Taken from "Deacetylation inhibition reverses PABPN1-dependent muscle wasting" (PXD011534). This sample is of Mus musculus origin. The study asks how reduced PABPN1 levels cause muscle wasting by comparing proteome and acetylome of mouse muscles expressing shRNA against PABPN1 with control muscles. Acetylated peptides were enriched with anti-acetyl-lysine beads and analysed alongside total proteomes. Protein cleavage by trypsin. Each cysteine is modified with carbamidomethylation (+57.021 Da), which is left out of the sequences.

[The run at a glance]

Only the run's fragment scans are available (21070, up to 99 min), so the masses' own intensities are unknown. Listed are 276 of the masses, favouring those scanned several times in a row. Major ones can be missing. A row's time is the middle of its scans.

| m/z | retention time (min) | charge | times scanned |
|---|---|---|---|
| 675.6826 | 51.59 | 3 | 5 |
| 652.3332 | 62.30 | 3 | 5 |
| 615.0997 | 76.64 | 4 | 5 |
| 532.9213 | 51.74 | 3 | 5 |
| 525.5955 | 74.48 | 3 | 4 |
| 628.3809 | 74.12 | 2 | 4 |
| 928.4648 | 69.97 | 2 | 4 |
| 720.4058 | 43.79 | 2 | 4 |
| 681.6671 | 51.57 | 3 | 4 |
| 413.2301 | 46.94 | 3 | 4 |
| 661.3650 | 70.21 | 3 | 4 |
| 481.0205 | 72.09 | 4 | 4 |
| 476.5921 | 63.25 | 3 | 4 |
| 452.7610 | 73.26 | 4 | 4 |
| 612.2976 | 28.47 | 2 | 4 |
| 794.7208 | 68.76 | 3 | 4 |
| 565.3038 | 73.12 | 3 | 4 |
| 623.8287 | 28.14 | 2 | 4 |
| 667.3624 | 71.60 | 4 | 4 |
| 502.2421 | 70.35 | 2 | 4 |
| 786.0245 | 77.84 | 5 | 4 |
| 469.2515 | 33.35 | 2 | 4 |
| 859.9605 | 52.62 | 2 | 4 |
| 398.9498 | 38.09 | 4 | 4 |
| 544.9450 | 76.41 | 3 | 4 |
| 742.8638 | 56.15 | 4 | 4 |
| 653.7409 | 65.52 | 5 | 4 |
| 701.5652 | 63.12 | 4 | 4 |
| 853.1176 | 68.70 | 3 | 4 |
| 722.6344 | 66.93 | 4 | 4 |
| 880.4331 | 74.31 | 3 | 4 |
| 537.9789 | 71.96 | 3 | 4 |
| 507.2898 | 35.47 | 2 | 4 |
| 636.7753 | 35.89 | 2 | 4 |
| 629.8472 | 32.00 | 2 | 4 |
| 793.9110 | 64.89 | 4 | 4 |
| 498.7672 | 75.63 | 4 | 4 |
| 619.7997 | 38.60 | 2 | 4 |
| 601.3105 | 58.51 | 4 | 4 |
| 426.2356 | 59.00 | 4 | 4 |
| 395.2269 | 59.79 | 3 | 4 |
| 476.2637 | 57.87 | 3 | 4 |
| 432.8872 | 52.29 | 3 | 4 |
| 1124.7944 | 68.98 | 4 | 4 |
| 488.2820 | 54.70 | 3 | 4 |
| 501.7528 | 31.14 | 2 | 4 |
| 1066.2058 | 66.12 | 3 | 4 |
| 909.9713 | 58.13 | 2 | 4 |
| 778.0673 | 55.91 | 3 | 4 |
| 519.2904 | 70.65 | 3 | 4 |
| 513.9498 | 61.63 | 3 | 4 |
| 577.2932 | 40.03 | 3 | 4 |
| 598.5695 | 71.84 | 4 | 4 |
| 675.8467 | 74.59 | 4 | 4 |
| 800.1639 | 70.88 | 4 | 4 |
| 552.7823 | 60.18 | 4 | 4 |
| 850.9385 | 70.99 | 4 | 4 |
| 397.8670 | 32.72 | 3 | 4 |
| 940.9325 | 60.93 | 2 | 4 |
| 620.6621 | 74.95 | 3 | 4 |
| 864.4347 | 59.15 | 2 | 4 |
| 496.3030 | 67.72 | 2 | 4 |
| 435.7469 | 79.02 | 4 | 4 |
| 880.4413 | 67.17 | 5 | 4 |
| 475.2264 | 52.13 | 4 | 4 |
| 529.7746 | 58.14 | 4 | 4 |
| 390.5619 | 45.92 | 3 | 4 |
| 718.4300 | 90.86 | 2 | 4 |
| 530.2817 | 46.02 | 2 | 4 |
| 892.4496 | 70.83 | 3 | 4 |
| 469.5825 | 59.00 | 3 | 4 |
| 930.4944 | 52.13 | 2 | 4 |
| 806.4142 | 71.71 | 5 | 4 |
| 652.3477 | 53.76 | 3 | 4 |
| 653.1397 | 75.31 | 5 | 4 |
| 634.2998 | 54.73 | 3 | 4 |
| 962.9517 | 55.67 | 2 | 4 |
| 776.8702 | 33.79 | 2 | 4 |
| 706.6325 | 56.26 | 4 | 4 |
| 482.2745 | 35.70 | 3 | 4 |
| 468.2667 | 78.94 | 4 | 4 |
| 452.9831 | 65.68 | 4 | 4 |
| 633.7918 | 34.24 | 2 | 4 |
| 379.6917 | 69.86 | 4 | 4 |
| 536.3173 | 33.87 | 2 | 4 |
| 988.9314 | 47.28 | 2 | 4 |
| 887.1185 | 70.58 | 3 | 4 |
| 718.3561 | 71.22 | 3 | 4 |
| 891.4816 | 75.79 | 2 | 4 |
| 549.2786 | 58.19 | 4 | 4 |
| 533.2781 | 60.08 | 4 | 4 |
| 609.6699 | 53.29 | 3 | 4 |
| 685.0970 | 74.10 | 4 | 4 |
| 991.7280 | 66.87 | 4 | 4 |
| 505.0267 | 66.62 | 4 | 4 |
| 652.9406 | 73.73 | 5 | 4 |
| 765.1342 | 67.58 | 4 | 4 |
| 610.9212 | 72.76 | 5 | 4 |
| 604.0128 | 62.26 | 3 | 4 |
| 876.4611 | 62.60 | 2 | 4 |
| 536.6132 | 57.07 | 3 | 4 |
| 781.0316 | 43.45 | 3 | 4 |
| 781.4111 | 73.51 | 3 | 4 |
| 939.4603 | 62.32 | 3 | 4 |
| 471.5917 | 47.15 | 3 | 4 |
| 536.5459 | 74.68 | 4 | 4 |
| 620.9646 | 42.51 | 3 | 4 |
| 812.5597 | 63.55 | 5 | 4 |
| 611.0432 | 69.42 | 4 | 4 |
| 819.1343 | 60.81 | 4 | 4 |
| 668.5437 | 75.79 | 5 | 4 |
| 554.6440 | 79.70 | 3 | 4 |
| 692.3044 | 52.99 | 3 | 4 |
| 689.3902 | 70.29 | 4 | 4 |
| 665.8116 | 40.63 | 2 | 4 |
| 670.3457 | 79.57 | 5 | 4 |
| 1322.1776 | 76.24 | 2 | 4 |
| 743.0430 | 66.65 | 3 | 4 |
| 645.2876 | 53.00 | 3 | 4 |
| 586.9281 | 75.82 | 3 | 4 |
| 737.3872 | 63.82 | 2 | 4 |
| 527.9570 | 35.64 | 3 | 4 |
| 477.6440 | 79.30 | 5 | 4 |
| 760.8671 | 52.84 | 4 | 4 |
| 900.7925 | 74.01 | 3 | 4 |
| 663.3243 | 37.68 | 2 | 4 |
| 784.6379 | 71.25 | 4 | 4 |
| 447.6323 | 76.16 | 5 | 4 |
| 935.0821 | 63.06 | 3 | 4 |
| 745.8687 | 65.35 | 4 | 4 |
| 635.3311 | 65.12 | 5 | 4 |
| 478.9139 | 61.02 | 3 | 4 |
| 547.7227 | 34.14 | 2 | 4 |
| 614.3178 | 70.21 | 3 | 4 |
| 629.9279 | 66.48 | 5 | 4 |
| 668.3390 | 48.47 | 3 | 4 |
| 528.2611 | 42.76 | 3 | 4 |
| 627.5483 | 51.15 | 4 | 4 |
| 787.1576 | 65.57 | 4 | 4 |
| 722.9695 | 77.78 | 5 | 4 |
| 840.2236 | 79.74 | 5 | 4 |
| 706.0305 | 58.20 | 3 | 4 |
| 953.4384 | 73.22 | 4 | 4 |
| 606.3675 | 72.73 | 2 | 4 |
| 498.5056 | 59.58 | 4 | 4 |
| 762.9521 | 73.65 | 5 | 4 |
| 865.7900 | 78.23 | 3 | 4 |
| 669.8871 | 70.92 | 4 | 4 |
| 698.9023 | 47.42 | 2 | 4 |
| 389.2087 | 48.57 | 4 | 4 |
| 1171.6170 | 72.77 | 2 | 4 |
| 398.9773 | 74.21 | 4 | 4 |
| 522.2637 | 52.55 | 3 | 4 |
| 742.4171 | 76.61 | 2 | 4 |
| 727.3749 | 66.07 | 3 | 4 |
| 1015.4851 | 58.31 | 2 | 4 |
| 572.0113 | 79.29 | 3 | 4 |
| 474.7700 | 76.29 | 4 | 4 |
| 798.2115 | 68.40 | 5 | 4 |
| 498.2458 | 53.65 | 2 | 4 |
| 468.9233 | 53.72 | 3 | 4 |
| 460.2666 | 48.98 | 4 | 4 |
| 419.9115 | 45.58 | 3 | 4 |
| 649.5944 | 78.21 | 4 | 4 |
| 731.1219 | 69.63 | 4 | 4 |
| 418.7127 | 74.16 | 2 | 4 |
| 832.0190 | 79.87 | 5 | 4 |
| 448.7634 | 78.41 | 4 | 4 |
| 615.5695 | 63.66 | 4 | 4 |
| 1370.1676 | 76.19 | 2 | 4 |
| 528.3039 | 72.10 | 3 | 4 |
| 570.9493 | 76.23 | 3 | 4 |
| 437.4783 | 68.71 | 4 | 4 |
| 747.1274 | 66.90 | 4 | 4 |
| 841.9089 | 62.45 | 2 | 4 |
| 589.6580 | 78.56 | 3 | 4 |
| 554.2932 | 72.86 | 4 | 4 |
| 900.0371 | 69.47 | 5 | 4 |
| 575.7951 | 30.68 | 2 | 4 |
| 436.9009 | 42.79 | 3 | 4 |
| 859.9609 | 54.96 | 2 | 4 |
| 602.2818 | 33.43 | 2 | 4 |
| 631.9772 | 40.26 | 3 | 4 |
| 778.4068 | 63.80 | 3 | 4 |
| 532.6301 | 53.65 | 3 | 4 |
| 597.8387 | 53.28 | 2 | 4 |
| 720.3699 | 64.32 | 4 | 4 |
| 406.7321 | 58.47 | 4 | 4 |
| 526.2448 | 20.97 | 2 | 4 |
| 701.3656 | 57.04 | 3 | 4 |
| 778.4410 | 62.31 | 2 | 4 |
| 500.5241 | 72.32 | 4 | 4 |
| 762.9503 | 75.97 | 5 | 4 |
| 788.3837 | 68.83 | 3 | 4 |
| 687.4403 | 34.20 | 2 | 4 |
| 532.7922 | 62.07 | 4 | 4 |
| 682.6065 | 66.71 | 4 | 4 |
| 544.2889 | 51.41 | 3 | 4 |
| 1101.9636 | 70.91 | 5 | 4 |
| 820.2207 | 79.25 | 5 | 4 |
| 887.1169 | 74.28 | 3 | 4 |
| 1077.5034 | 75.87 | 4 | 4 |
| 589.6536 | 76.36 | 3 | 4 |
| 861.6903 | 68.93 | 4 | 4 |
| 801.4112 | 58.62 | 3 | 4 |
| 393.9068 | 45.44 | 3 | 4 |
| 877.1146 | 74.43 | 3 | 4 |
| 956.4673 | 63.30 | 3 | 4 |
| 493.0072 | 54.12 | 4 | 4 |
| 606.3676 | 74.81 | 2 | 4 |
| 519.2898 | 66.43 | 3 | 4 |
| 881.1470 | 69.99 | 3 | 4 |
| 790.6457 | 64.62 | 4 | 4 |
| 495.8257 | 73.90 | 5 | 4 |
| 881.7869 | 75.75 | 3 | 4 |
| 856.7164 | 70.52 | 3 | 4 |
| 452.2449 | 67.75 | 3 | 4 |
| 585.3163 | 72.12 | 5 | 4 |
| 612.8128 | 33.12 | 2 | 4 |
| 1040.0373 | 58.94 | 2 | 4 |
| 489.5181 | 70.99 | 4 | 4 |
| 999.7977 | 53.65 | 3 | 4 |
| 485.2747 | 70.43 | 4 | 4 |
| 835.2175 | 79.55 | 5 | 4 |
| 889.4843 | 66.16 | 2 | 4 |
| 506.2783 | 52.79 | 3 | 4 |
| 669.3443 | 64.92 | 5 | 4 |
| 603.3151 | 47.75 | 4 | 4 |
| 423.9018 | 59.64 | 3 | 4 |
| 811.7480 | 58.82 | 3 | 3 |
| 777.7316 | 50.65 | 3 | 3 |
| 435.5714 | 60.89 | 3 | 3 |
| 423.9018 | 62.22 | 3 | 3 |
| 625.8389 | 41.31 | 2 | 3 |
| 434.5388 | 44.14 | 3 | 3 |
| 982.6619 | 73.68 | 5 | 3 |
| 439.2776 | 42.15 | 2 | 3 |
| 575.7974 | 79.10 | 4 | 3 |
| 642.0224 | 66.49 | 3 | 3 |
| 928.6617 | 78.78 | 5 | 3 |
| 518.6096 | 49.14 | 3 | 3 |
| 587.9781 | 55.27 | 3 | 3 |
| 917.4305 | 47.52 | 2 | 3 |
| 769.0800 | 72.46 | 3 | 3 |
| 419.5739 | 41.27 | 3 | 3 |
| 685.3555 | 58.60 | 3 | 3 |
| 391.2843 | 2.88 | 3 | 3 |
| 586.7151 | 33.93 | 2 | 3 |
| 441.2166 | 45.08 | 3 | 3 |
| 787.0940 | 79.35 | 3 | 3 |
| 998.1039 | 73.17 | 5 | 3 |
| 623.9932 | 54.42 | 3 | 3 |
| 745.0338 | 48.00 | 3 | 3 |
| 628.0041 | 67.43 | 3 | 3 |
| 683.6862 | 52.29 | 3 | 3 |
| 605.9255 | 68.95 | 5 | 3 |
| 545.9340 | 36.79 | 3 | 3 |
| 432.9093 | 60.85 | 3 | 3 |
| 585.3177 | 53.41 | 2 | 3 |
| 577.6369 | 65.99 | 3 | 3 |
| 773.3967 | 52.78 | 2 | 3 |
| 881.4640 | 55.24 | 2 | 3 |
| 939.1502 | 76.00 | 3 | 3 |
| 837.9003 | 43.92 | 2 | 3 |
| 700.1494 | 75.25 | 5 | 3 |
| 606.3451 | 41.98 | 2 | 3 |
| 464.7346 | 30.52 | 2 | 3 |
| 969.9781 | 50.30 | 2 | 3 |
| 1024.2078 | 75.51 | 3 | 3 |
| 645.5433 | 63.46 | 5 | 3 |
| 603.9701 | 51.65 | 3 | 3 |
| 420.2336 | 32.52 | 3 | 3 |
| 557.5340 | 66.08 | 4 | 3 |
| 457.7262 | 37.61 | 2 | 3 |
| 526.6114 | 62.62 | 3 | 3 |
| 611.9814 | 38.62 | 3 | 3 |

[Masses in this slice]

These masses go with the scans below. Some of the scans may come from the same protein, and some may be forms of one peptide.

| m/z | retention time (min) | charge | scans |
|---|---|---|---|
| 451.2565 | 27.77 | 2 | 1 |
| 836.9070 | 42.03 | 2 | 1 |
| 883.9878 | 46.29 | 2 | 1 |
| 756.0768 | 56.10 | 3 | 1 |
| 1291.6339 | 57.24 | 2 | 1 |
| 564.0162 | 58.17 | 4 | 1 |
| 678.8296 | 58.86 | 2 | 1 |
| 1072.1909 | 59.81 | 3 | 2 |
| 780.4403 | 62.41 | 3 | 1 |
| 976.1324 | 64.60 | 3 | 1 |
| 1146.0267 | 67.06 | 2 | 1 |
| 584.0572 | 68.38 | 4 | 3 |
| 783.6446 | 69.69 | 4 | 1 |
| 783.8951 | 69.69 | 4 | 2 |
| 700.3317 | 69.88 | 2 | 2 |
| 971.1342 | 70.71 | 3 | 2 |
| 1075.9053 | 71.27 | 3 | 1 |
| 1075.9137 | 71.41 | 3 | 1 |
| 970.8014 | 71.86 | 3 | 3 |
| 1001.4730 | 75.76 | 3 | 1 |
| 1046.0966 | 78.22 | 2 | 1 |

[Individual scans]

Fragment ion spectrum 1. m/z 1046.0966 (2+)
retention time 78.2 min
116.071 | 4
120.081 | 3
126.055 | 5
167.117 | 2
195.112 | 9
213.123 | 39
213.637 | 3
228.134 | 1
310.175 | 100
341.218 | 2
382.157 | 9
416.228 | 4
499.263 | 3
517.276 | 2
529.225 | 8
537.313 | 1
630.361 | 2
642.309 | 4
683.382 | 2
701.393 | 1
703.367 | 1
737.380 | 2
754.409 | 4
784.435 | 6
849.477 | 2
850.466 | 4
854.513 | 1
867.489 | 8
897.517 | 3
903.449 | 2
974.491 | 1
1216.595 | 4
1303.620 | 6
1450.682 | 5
ID: QVLLGDQIPK[+42.0106]FTIATLPPP isolated at M+1
Confidence in the match: 90%
Fragment ions: 116.071 (y1) | 120.081 (immonium F) | 195.112 (y2-H2O) | 213.123 (y2) | 228.134 (b2) | 310.175 (y3) | 341.218 (b3) | 737.380 (b7-NH3) | 754.409 (b7) | 849.477 (b8-H2O) | 850.466 (b8-NH3) | 867.489 (b8)

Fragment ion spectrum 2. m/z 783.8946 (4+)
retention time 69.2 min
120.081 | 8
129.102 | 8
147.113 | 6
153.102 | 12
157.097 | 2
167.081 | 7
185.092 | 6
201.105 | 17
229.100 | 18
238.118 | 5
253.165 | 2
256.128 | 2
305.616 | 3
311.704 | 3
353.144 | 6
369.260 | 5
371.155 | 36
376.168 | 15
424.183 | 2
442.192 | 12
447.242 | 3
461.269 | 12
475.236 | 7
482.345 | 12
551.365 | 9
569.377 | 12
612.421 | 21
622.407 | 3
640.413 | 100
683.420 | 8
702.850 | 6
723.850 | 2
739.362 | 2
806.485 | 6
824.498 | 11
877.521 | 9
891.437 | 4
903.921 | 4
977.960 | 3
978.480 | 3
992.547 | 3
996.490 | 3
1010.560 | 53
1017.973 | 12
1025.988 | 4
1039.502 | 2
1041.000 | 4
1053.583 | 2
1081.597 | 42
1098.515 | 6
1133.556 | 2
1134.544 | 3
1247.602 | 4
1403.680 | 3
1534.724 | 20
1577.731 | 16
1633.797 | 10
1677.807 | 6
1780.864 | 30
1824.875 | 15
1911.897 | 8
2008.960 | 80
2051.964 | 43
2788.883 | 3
ID: not identified

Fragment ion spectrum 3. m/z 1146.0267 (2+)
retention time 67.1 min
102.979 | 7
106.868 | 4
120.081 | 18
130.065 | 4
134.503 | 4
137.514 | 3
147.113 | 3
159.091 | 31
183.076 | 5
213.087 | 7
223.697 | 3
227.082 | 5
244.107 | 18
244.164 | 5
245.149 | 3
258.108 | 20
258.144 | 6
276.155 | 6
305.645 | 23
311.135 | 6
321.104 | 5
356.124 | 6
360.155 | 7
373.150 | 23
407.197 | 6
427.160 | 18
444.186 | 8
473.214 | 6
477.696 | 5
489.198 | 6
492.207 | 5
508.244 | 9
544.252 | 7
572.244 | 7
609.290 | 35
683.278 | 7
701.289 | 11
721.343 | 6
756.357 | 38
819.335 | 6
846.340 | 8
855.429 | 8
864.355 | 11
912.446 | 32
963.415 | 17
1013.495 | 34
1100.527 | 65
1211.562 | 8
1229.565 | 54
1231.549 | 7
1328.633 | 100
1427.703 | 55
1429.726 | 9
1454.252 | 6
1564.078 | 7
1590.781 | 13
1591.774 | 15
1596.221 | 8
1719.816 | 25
ID: WGEAGAEYVVESTGVFTTMEK
Confidence in the match: 99%
Fragment ions: 120.081 (immonium F) | 147.113 (y1) | 159.091 (immonium W) | 244.107 (b2) | 258.108 (internal GEA) | 258.144 (y2-H2O) | 276.155 (y2) | 373.150 (b3) | 407.197 (y3) | 444.186 (b4) | 508.244 (y4) | 544.252 (a6) | 572.244 (b6) | 609.290 (y5) | 683.278 (b7-H2O) | 701.289 (b7) | 756.357 (y6) | 846.340 (b8-H2O) | 855.429 (y7) | 864.355 (b8) | 912.446 (y8) | 963.415 (b9) | 1013.495 (y9) | 1100.527 (y10) | 1211.562 (y11-H2O) | 1229.565 (y11) | 1328.633 (y12) | 1427.703 (y13) | 1590.781 (y14) | 1591.774 (y14 M+1) | 1719.816 (y15)

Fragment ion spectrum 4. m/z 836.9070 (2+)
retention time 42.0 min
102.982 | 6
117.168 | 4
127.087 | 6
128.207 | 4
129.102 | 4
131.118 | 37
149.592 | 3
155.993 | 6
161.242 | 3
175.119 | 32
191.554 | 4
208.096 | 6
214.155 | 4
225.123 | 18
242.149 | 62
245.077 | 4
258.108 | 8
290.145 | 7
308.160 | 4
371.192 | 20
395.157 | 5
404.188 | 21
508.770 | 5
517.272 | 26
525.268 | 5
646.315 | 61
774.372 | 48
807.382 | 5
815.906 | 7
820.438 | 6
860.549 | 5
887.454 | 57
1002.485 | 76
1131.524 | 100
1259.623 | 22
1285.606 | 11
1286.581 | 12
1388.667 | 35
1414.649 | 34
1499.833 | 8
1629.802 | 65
ID: LQEK[+42.0106]EDLQELNDR isolated at M+1
Confidence in the match: 99%
Fragment ions: 175.119 (y1) | 214.155 (a2) | 225.123 (b2-NH3) | 242.149 (b2) | 245.077 (internal ED) | 258.108 (internal QE) | 290.145 (y2) | 371.192 (b3) | 404.188 (y3) | 517.272 (y4) | 646.315 (y5) | 774.372 (y6) | 887.454 (y7) | 1002.485 (y8) | 1131.524 (y9)

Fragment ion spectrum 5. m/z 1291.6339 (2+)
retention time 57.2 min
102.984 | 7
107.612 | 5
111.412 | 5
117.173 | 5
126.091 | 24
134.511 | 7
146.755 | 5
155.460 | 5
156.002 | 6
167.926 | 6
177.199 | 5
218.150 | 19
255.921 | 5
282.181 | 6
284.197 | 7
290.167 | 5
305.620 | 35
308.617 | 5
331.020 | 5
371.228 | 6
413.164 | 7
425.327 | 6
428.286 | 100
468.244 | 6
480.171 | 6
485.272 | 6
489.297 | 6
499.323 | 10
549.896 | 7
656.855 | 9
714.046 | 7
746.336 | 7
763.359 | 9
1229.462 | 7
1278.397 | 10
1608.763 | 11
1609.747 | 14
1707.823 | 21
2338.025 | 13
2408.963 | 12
ID: YDNSLK[+42.0106]IVSNASCTTNCLAPLAK
Confidence in the match: 60%
Fragment ions: 126.091 (immonium K(ac)-NH3) | 218.150 (y2) | 282.181 (internal LAP) | 371.228 (internal SLK[+42.0106]) | 428.286 (y4) | 480.171 (b4) | 485.272 (internal NSLK[+42.0106]) | 499.323 (y5) | 746.336 (b6-NH3) | 763.359 (b6)

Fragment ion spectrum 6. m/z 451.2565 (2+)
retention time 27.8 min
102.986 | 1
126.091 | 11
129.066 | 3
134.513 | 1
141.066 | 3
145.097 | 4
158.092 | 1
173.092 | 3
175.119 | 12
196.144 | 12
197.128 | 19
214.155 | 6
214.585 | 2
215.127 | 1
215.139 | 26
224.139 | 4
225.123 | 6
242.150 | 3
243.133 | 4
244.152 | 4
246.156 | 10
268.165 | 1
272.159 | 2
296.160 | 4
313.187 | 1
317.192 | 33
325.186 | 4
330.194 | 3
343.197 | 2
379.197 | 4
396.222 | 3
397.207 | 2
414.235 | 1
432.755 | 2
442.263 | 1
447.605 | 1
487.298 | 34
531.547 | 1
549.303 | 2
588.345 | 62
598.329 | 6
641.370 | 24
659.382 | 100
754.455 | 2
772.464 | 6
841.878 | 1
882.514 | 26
ID: unknown

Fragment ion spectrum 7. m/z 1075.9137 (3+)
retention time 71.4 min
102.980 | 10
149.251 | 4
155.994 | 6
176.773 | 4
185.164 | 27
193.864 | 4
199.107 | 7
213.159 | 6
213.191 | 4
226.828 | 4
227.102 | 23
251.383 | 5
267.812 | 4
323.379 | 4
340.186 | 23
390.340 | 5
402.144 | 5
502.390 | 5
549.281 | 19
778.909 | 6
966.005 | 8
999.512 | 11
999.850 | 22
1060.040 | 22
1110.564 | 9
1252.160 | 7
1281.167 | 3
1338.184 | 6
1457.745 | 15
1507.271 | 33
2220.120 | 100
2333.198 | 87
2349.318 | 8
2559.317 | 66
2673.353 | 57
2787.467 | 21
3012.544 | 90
ID: VIPELNGK[+42.0106]LTGMAFRVPTPNVSVVDLTCR
Confidence in the match: 90%
Fragment ions: 185.164 (a2) | 199.107 (internal PT) | 213.159 (b2) | 227.102 (internal PE) | 340.186 (internal IPE) | 549.281 (y4) | 778.909 (y14(2+)) | 966.005 (y17(2+)) | 1060.040 (y19(2+)) | 1110.564 (y20(2+)) | 1252.160 (y22(2+)) | 1457.745 (y13) | 1507.271 (y27(2+)) | 2220.120 (y20) | 2333.198 (y21) | 2787.467 (y25)

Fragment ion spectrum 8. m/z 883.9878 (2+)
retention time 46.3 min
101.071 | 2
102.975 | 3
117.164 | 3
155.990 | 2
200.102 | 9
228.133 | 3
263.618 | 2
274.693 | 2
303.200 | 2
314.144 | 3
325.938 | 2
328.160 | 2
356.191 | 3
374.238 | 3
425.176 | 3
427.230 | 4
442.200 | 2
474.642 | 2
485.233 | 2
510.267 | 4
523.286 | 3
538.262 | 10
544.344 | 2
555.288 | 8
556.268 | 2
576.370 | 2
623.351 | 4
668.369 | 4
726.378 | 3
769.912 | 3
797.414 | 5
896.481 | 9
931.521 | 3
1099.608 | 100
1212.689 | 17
ID: GAAQNIIPASTGAAK[+42.0106]AVGK
Confidence in the match: 99%
Fragment ions: 101.071 (a2) | 200.102 (b3) | 228.133 (internal NI) | 303.200 (y3) | 314.144 (internal AQN) | 328.160 (b4) | 356.191 (internal QNI) | 374.238 (y4) | 425.176 (b5-NH3) | 427.230 (internal AQNI) | 442.200 (b5) | 485.233 (internal PASTGA) | 538.262 (b6-NH3) | 544.344 (y5) | 555.288 (b6) | 668.369 (b7) | 931.521 (y10) | 1099.608 (y12) | 1212.689 (y13)

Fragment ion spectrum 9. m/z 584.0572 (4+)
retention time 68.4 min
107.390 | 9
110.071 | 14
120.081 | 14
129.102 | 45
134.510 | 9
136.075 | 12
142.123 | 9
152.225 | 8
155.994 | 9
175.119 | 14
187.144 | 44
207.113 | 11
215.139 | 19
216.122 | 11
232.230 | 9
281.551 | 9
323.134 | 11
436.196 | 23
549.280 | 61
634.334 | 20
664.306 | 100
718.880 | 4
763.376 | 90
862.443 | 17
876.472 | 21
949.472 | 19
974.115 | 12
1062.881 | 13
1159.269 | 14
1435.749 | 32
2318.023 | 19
ID: LTGMAFRVPTPNVSVVDLTCR
Confidence in the match: 90%
Fragment ions: 120.081 (immonium F) | 175.119 (y1) | 187.144 (a2) | 215.139 (b2) | 436.196 (y3) | 549.280 (y4) | 634.334 (b12-H2O(2+)) | 664.306 (y5) | 763.376 (y6) | 862.443 (y7) | 876.472 (b8) | 949.472 (y8)

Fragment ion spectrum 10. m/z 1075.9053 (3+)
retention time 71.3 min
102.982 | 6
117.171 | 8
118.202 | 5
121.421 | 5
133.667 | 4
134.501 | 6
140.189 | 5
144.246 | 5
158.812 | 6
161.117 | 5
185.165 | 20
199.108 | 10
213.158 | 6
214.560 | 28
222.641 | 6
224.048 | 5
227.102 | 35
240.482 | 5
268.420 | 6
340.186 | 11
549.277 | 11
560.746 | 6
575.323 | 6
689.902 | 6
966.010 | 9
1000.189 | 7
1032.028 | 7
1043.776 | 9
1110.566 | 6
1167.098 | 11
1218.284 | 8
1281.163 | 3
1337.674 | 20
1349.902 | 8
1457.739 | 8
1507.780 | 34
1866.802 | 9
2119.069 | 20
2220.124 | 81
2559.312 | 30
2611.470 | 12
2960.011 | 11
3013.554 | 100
The same precursor as scan 7 and at about the same time. The peaks in common include that scan's b2, y4, y13, y17(2+), y20 and y20(2+).
ID: VIPELNGK[+42.0106]LTGMAFRVPTPNVSVVDLTCR
Confidence in the match: 90%
Fragment ions: 185.165 (a2) | 199.108 (internal PT) | 213.158 (b2) | 227.102 (internal PE) | 340.186 (internal IPE) | 549.277 (y4) | 966.010 (y17(2+)) | 1110.566 (y20(2+)) | 1167.098 (y21(2+)) | 1337.674 (y24(2+)) | 1457.739 (y13) | 2119.069 (y19) | 2220.124 (y20) | 3013.554 (y27)

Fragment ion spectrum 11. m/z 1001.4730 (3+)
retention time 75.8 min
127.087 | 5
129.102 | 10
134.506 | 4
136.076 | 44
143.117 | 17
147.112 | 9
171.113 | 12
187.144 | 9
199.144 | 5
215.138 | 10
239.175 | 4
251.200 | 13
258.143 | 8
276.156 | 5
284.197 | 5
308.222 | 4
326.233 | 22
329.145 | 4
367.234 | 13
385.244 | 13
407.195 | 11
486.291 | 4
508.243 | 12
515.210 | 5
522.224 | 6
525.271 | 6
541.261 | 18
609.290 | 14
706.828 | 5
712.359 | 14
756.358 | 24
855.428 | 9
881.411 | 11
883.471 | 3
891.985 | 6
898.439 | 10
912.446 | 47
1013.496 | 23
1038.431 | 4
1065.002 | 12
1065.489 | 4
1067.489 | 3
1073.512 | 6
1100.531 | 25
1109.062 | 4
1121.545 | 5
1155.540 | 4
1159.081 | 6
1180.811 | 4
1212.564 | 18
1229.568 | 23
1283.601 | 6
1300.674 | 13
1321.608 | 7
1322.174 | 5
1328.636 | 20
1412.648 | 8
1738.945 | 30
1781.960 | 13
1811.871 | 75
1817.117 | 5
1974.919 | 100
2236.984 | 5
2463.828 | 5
Compared with scan 3, this peptide measures about 711.36 Da heavier. Shared peaks include scan 3's y5, y6, y7, y8, y9, y10, y11 and y12. Shifted by that mass: scan 3's b4 to 1155.540 (b10 here), b6 to 1283.601 (b12 here), b7 to 1412.648 (b13 here).
ID: DPTNIK[+43.0058]WGEAGAEYVVESTGVFTTMEK
Confidence in the match: 90%
Fragment ions: 129.102 (y1-H2O) | 136.076 (immonium Y) | 147.112 (y1) | 199.144 (internal VV) | 258.143 (y2-H2O) | 276.156 (y2) | 329.145 (internal EAGA) | 407.195 (y3) | 508.243 (y4) | 541.261 (b5) | 609.290 (y5) | 706.828 (b13(2+)) | 712.359 (b6) | 756.358 (y6) | 855.428 (y7) | 881.411 (b7-NH3) | 898.439 (b7) | 912.446 (y8) | 1013.496 (y9) | 1065.489 (b20-H2O(2+)) | 1100.531 (y10) | 1155.540 (b10) | 1212.564 (b11) | 1229.568 (y11) | 1283.601 (b12) | 1328.636 (y12) | 1412.648 (b13)

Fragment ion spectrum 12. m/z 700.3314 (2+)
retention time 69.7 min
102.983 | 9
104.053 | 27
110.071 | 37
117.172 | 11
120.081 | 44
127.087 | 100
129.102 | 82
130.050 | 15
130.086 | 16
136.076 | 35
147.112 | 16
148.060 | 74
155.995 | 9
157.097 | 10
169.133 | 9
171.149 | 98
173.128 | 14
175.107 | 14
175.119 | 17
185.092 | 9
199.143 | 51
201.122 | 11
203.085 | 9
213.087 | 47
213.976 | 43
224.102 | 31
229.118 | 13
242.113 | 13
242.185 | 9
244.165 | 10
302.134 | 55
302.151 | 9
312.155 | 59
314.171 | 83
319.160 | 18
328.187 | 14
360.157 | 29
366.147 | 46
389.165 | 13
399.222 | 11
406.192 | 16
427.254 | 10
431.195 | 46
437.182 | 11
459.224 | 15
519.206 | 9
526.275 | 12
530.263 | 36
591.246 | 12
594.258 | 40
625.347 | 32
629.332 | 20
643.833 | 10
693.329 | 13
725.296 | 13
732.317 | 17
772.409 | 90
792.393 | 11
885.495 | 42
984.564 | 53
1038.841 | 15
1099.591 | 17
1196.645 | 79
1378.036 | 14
ID: VVDLMAYMASK[+42.0106]E isolated at M+1
Confidence in the match: 99%
Fragment ions: 104.053 (immonium M) | 130.050 (y1-H2O) | 136.076 (immonium Y) | 148.060 (y1) | 171.149 (a2) | 199.143 (b2) | 314.171 (b3) | 328.187 (internal VDL) | 360.157 (internal DLM) | 366.147 (internal MAY) | 427.254 (b4) | 431.195 (internal DLMA) | 437.182 (internal AYMA) | 459.224 (internal VDLM) | 629.332 (b6) | 792.393 (b7)

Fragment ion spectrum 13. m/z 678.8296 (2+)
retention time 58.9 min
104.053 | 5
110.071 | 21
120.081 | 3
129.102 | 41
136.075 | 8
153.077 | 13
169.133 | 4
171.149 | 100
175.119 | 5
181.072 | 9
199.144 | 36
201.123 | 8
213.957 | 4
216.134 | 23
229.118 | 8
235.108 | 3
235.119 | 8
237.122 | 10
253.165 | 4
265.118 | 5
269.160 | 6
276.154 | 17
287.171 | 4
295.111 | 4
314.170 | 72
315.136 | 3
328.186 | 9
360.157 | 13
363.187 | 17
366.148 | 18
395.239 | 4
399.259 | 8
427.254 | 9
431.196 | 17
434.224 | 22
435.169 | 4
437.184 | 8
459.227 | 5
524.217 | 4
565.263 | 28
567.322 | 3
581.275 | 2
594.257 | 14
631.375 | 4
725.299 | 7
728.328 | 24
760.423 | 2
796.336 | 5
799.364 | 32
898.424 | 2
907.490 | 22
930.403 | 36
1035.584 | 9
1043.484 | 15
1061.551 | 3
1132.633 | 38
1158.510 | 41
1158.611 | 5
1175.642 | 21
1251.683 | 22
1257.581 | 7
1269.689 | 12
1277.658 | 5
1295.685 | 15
ID: VVDLMAYMASKE
Confidence in the match: 99%
Fragment ions: 104.053 (immonium M) | 136.075 (immonium Y) | 171.149 (a2) | 199.144 (b2) | 201.123 (internal DL-CO) | 216.134 (internal SK) | 229.118 (internal DL) | 235.108 (internal AY) | 269.160 (internal ASK-H2O) | 276.154 (y2) | 287.171 (internal ASK) | 295.111 (internal YM) | 314.170 (b3) | 328.186 (internal VDL) | 360.157 (internal DLM) | 363.187 (y3) | 366.148 (internal MAY) | 399.259 (a4) | 427.254 (b4) | 431.196 (internal DLMA) | 434.224 (y4) | 437.184 (internal AYMA) | 459.227 (internal VDLM) | 565.263 (y5) | 728.328 (y6) | 799.364 (y7) | 930.403 (y8) | 1043.484 (y9) | 1158.510 (y10) | 1257.581 (y11)

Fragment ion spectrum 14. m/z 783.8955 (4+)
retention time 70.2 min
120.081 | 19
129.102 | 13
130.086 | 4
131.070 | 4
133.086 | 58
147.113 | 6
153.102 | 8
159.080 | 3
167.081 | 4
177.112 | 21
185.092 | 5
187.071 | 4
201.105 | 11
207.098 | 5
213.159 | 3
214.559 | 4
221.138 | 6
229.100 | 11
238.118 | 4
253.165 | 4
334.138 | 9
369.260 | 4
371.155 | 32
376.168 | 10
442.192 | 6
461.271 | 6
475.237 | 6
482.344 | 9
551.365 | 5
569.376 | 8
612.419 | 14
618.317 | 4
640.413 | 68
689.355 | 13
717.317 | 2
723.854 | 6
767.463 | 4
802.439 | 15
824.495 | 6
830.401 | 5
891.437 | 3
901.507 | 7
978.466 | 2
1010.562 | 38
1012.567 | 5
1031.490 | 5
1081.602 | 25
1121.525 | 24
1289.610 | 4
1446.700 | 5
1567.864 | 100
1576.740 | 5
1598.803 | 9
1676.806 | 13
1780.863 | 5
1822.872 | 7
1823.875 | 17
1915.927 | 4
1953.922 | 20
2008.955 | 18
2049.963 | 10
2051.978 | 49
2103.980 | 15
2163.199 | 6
ID: RVIISAPSADAPMFVMGVNHEK[+42.0106]YDNSLK isolated at M+1
Confidence in the match: 90%
Fragment ions: 120.081 (b2-NH3(2+)) | 129.102 (y1-H2O) | 130.086 (y1-NH3) | 147.113 (y1) | 369.260 (b3) | 371.155 (internal PSAD) | 376.168 (internal PMF) | 442.192 (internal PSADA) | 461.271 (y4) | 475.237 (internal PMFV) | 482.344 (b4) | 551.365 (b5-H2O) | 569.376 (b5) | 612.419 (a6) | 640.413 (b6) | 824.495 (b8) | 1010.562 (b10) | 1081.602 (b11) | 1289.610 (y10) | 1576.740 (y13) | 1822.872 (y15) | 1823.875 (y15 M+1) | 1953.922 (y16) | 2103.980 (y18-H2O)

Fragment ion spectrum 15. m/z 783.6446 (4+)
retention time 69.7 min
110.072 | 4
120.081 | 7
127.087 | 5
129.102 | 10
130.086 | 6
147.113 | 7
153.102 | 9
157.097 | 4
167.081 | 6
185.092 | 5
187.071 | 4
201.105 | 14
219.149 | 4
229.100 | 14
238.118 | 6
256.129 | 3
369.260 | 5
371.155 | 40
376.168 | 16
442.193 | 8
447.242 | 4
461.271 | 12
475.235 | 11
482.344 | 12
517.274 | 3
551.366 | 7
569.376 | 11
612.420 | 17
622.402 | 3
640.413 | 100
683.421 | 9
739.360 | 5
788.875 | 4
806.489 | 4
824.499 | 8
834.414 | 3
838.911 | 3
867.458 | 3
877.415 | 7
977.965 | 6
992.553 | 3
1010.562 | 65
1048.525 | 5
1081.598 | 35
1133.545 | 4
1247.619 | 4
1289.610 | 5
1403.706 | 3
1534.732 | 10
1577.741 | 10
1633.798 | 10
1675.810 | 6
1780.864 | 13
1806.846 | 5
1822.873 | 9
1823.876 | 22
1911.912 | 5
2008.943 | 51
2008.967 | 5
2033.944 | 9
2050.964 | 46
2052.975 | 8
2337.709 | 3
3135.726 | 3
ID: RVIISAPSADAPMFVMGVNHEK[+42.0106]YDNSLK
Confidence in the match: 99%
Fragment ions: 110.072 (immonium H) | 120.081 (b2-NH3(2+)) | 129.102 (y1-H2O) | 130.086 (y1-NH3) | 147.113 (y1) | 157.097 (internal GV) | 167.081 (internal PS-H2O) | 185.092 (internal PS) | 187.071 (internal AD) | 201.105 (internal PM-CO) | 229.100 (internal PM) | 238.118 (internal SAP-H2O) | 256.129 (internal SAP) | 369.260 (b3) | 371.155 (internal PSAD) | 376.168 (internal PMF) | 442.193 (internal PSADA) | 461.271 (y4) | 475.235 (internal PMFV) | 482.344 (b4) | 551.366 (b5-H2O) | 569.376 (b5) | 612.420 (a6) | 622.402 (b6-H2O) | 640.413 (b6) | 739.360 (y6) | 788.875 (y13(2+)) | 806.489 (b8-H2O) | 824.499 (b8) | 992.553 (b10-H2O) | 1010.562 (b10) | 1081.598 (b11) | 1289.610 (y10) | 1675.810 (y14) | 1822.873 (y15) | 2033.944 (y17-NH3) | 2050.964 (y17)

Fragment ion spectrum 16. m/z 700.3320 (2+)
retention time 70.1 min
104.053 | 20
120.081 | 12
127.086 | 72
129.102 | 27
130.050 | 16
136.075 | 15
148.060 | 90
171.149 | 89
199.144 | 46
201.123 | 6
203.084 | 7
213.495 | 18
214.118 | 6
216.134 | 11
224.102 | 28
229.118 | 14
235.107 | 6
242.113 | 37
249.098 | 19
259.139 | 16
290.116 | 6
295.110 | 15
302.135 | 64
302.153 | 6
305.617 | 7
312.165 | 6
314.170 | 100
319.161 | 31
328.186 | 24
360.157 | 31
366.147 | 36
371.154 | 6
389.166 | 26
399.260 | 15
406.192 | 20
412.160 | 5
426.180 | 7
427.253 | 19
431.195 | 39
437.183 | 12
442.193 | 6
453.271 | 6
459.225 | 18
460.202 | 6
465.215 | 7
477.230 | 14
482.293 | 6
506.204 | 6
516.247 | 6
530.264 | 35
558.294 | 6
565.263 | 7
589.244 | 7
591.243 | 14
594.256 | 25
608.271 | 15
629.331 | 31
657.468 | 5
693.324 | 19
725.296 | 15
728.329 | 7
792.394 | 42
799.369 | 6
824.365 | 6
Compared with scan 13, the neutral mass is about 43.00 Da heavier. Shared peaks include that scan's b2, b3 and b4. Shifted by that mass: that scan's y2 to 319.161, y3 to 406.192, y4 to 477.230, y5 to 608.271.
ID: VVDLMAYMASK[+43.0058]E
Confidence in the match: 90%
Fragment ions: 104.053 (immonium M) | 130.050 (y1-H2O) | 136.075 (immonium Y) | 148.060 (y1) | 171.149 (a2) | 199.144 (b2) | 201.123 (internal DL-CO) | 203.084 (internal MA) | 229.118 (internal DL) | 235.107 (internal AY) | 259.139 (internal SK[+43.0058]) | 290.116 (internal MAS) | 295.110 (internal YM) | 302.135 (y2-NH3) | 314.170 (b3) | 319.161 (y2) | 328.186 (internal VDL) | 360.157 (internal DLM) | 366.147 (internal MAY) | 389.166 (y3-NH3) | 399.260 (a4) | 406.192 (y3) | 427.253 (b4) | 431.195 (internal DLMA) | 437.183 (internal AYMA) | 459.225 (internal VDLM) | 460.202 (y4-NH3) | 477.230 (y4) | 558.294 (b5) | 591.243 (y5-NH3) | 608.271 (y5) | 629.331 (b6) | 792.394 (b7) | 824.365 (y7-H2O)

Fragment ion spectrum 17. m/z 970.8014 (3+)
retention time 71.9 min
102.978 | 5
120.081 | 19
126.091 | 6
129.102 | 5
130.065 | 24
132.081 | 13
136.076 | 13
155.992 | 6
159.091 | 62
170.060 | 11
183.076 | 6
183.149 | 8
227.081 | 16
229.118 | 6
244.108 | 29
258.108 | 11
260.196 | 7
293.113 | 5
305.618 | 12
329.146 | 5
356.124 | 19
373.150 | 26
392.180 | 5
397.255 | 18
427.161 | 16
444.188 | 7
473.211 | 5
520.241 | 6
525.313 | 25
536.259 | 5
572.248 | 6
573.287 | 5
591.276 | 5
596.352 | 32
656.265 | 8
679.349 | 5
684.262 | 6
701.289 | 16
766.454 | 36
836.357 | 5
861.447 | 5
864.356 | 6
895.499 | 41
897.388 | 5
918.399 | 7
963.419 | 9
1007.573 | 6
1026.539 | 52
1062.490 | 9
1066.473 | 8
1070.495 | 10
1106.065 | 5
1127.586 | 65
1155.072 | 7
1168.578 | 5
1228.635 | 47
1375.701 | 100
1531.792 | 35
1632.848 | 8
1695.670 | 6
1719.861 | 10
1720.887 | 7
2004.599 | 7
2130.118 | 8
Relative to scan 3, this peptide measures about 619.34 Da heavier. Shared peaks include that scan's b2, b3, b4, b6, b7, b8 and b9. Shifted by that mass: scan 3's y1 to 766.454 (y7 here), y2 to 895.499 (y8 here), y3 to 1026.539 (y9 here), y4 to 1127.586 (y10 here), y5 to 1228.635 (y11 here).
ID: WGEAGAEYVVESTGVFTTMEK[+42.0106]AGAHLK
Confidence in the match: 99%
Fragment ions: 120.081 (immonium F) | 126.091 (immonium K(ac)-NH3) | 129.102 (y1-H2O) | 136.076 (immonium Y) | 159.091 (immonium W) | 229.118 (internal VE) | 244.108 (b2) | 258.108 (internal GEA) | 260.196 (y2) | 293.113 (internal EY) | 329.146 (internal EAGA) | 373.150 (b3) | 392.180 (internal EYV) | 397.255 (y3) | 444.188 (b4) | 525.313 (y5) | 572.248 (b6) | 596.352 (y6) | 679.349 (y12-H2O(2+)) | 701.289 (b7) | 766.454 (y7) | 836.357 (a8) | 864.356 (b8) | 895.499 (y8) | 963.419 (b9) | 1026.539 (y9) | 1062.490 (b10) | 1127.586 (y10) | 1228.635 (y11) | 1375.701 (y12) | 1531.792 (y14) | 1632.848 (y15) | 1719.861 (y16)

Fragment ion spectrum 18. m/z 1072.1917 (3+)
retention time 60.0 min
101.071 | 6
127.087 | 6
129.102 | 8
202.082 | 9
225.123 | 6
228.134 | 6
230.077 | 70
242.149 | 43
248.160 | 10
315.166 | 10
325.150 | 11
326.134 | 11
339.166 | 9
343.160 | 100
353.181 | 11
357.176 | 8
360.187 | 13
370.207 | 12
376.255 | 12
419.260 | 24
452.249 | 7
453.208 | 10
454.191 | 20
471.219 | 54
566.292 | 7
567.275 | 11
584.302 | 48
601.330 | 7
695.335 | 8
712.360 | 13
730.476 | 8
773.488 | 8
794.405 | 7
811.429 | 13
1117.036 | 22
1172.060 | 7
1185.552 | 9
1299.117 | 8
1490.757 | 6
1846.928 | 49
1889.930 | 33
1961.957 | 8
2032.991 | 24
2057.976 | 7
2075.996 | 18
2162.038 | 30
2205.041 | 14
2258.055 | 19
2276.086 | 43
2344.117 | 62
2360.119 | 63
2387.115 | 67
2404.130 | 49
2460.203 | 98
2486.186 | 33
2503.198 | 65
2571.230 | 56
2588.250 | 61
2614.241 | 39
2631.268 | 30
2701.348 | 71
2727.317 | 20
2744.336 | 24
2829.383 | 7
ID: no peptide assigned

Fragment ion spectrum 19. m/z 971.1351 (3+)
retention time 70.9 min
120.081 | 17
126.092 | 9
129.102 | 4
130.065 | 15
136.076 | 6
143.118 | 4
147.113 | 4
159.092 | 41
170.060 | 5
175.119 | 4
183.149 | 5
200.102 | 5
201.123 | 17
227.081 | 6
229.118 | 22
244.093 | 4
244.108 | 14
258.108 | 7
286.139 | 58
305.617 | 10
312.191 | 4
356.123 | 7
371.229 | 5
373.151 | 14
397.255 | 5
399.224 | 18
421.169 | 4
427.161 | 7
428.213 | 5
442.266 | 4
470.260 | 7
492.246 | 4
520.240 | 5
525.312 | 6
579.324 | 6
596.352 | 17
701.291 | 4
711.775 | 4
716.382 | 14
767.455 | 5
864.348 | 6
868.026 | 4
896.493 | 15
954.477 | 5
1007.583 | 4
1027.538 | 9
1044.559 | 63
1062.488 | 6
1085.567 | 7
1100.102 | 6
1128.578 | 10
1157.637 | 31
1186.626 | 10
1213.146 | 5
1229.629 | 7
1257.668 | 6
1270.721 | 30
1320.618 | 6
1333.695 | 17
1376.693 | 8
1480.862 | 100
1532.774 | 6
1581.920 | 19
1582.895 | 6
Compared with scan 17, this peptide measures about 1.00 Da heavier. Recurring here: that scan's b2, b3, b7, b8, b10, y3, y5 and y6. Shifted by that mass: that scan's y7 to 767.455, y8 to 896.493, y9 to 1027.538, y10 to 1128.578, y11 to 1229.629.
ID: WGEAGAEYVVESTGVFTTMEK[+43.0058]AGAHLK
Confidence in the match: 90%
Fragment ions: 120.081 (immonium F) | 129.102 (y1-H2O) | 136.076 (immonium Y) | 147.113 (y1) | 159.092 (immonium W) | 200.102 (internal AGA) | 244.108 (b2) | 258.108 (internal GEA) | 373.151 (b3) | 397.255 (y3) | 421.169 (internal GAEY) | 525.312 (y5) | 579.324 (y6-NH3) | 596.352 (y6) | 701.291 (b7) | 767.455 (y7) | 864.348 (b8) | 896.493 (y8) | 1027.538 (y9) | 1062.488 (b10) | 1128.578 (y10) | 1229.629 (y11) | 1376.693 (y12) | 1532.774 (y14)

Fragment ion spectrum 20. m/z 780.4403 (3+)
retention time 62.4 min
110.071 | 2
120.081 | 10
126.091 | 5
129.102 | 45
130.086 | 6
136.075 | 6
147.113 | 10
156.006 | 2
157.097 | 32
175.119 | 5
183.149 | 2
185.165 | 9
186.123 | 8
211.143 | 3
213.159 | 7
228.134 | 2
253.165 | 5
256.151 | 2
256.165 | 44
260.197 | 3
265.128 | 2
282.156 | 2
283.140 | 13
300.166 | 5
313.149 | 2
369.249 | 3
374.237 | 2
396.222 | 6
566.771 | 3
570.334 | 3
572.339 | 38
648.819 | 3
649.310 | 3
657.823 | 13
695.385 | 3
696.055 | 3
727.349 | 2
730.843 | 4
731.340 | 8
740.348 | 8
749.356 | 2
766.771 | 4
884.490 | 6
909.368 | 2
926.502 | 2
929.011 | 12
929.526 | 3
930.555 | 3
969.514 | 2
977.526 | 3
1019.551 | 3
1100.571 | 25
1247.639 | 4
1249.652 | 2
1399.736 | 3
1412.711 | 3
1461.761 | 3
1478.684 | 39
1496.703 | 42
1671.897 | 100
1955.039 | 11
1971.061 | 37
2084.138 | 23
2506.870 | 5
ID: [+43.0058]-LVINGKPITIFQERDPTNIK
Confidence in the match: 90%
Fragment ions: 120.081 (immonium F) | 129.102 (a1) | 130.086 (y1-NH3) | 147.113 (y1) | 157.097 (b1) | 183.149 (internal PI-CO) | 185.165 (internal VI-CO) | 186.123 (internal GK) | 211.143 (internal PI) | 213.159 (internal VI) | 228.134 (internal IN) | 256.165 (b2) | 260.197 (y2) | 300.166 (internal NGK) | 313.149 (internal PTN) | 369.249 (b3) | 374.237 (y3) | 572.339 (y5) | 695.385 (y18(3+)) | 884.490 (b15(2+)) | 929.011 (y16(2+)) | 977.526 (y17-NH3(2+)) | 1100.571 (y9) | 1247.639 (y10) | 1461.761 (y12) | 1671.897 (y14) | 1971.061 (y17) | 2084.138 (y18)

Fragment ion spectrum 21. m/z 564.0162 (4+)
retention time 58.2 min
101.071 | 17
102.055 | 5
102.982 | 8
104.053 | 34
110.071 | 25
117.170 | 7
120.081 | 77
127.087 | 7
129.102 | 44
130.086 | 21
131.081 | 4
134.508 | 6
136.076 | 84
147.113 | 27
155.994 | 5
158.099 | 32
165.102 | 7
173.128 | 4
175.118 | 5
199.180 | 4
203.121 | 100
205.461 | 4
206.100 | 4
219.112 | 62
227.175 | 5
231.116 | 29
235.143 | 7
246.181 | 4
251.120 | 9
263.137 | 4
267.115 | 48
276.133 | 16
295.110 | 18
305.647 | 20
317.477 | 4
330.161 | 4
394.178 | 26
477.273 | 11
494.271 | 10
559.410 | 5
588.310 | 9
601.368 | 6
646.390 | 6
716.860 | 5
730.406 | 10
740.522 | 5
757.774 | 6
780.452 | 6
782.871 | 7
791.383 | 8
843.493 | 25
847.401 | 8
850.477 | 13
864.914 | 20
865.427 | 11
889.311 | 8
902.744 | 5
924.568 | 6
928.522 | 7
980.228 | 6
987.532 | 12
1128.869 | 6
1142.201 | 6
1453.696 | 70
ID: MVYMFQYDSTHGKFNGTVK
Confidence in the match: 99%
Fragment ions: 101.071 (immonium Q) | 104.053 (immonium M) | 110.071 (immonium H) | 120.081 (immonium F) | 129.102 (y1-H2O) | 130.086 (y1-NH3) | 136.076 (immonium Y) | 147.113 (y1) | 203.121 (a2) | 231.116 (b2) | 235.143 (internal VY-CO) | 246.181 (y2) | 263.137 (internal VY) | 267.115 (internal YM-CO) | 276.133 (internal FQ) | 295.110 (internal YM) | 394.178 (b3) | 494.271 (y9(2+)) | 588.310 (y11(2+)) | 782.871 (y14-NH3(2+)) | 791.383 (y14(2+)) | 850.477 (y8) | 864.914 (y15(2+)) | 987.532 (y9) | 1453.696 (y13)

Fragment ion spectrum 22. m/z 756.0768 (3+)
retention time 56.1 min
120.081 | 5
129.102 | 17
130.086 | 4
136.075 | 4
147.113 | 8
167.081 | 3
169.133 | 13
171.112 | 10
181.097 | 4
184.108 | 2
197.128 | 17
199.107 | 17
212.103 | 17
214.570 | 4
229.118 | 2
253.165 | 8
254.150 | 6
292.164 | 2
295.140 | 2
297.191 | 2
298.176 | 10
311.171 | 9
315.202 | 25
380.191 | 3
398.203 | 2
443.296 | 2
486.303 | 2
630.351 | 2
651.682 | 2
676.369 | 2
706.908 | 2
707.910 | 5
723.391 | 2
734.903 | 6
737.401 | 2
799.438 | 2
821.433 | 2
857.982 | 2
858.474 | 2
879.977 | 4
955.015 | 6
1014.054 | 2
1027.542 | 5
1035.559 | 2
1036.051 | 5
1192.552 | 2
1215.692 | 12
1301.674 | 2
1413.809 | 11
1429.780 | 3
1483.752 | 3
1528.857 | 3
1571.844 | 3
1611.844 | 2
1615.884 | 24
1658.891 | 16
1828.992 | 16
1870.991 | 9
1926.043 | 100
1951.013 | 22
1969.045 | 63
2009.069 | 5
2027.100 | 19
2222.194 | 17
ID: no confident match

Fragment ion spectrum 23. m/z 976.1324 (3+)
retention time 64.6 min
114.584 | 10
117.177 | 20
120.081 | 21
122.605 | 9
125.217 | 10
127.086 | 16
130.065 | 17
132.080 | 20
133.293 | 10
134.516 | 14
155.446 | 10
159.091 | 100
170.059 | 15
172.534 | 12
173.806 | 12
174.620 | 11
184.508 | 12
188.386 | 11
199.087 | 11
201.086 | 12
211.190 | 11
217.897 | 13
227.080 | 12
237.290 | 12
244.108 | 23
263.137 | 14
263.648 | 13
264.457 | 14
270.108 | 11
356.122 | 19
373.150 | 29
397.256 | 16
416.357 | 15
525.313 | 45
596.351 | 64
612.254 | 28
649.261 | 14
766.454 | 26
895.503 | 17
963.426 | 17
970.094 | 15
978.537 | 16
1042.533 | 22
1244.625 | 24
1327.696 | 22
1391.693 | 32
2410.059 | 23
Compared with scan 17, this peptide measures about 15.99 Da heavier. Shared peaks include that scan's b2, b3, b9, y3, y5, y6, y7 and y8. Moved by the same mass: that scan's y9 to 1042.533, y11 to 1244.625, y12 to 1391.693.
ID: WGEAGAEYVVESTGVFTTM[+15.9949]EK[+42.0106]AGAHLK
Confidence in the match: 90%
Fragment ions: 120.081 (immonium F) | 159.091 (immonium W) | 201.086 (internal EA) | 244.108 (b2) | 263.137 (internal YV) | 373.150 (b3) | 397.256 (y3) | 525.313 (y5) | 596.351 (y6) | 766.454 (y7) | 895.503 (y8) | 963.426 (b9) | 978.537 (y9-CH4SO) | 1042.533 (y9) | 1244.625 (y11) | 1327.696 (y12-CH4SO) | 1391.693 (y12)

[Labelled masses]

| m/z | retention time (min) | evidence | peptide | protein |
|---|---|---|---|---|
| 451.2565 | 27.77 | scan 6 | not assigned | - |
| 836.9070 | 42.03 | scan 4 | LQEK[+42.0106]EDLQELNDR isolated at M+1 | Lmna |
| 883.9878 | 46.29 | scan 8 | GAAQNIIPASTGAAK[+42.0106]AVGK | Gapdh |
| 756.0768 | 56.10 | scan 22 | not assigned | - |
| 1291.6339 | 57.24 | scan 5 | YDNSLK[+42.0106]IVSNASCTTNCLAPLAK (uncertain) | Gapdh, if the peptide is right |
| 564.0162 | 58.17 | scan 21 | MVYMFQYDSTHGKFNGTVK | Gapdh |
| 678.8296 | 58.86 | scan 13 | VVDLMAYMASKE | Gapdh |
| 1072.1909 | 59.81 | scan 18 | not assigned | - |
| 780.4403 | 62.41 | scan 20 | [+43.0058]-LVINGKPITIFQERDPTNIK | Gapdh |
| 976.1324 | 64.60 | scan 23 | WGEAGAEYVVESTGVFTTM[+15.9949]EK[+42.0106]AGAHLK | Gapdh |
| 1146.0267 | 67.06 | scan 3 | WGEAGAEYVVESTGVFTTMEK | Gapdh |
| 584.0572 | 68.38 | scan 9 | LTGMAFRVPTPNVSVVDLTCR | Gapdh (or a close relative) |
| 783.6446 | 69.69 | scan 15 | RVIISAPSADAPMFVMGVNHEK[+42.0106]YDNSLK | Gapdh |
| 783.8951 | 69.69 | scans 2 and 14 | RVIISAPSADAPMFVMGVNHEK[+42.0106]YDNSLK isolated at M+1 | Gapdh |
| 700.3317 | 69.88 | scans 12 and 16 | VVDLMAYMASK[+42.0106]E isolated at M+1 | Gapdh |
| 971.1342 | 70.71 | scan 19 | WGEAGAEYVVESTGVFTTMEK[+43.0058]AGAHLK | Gapdh |
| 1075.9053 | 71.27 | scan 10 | VIPELNGK[+42.0106]LTGMAFRVPTPNVSVVDLTCR | Gapdh |
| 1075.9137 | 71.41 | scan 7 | VIPELNGK[+42.0106]LTGMAFRVPTPNVSVVDLTCR | Gapdh |
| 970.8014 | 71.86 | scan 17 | WGEAGAEYVVESTGVFTTMEK[+42.0106]AGAHLK | Gapdh |
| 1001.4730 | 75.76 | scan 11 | DPTNIK[+43.0058]WGEAGAEYVVESTGVFTTMEK | Gapdh |
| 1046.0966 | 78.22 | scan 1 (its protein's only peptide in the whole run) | QVLLGDQIPK[+42.0106]FTIATLPPP isolated at M+1 | Psmb6 (rests on one peptide) |

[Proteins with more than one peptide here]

- Scans 3, 7, 8, 9, 10, 11, 12, 13, 14, 15, 16, 17, 19, 20, 21 and 23: 10 peptides of Glyceraldehyde-3-phosphate dehydrogenase (Gapdh, P16858). These scans cover residues 41-59, 65-111, 116-143, 199-246 and 322-333 of its 333 residues. 1 of the peptides could also come from a close relative. Scan 5 may belong here too.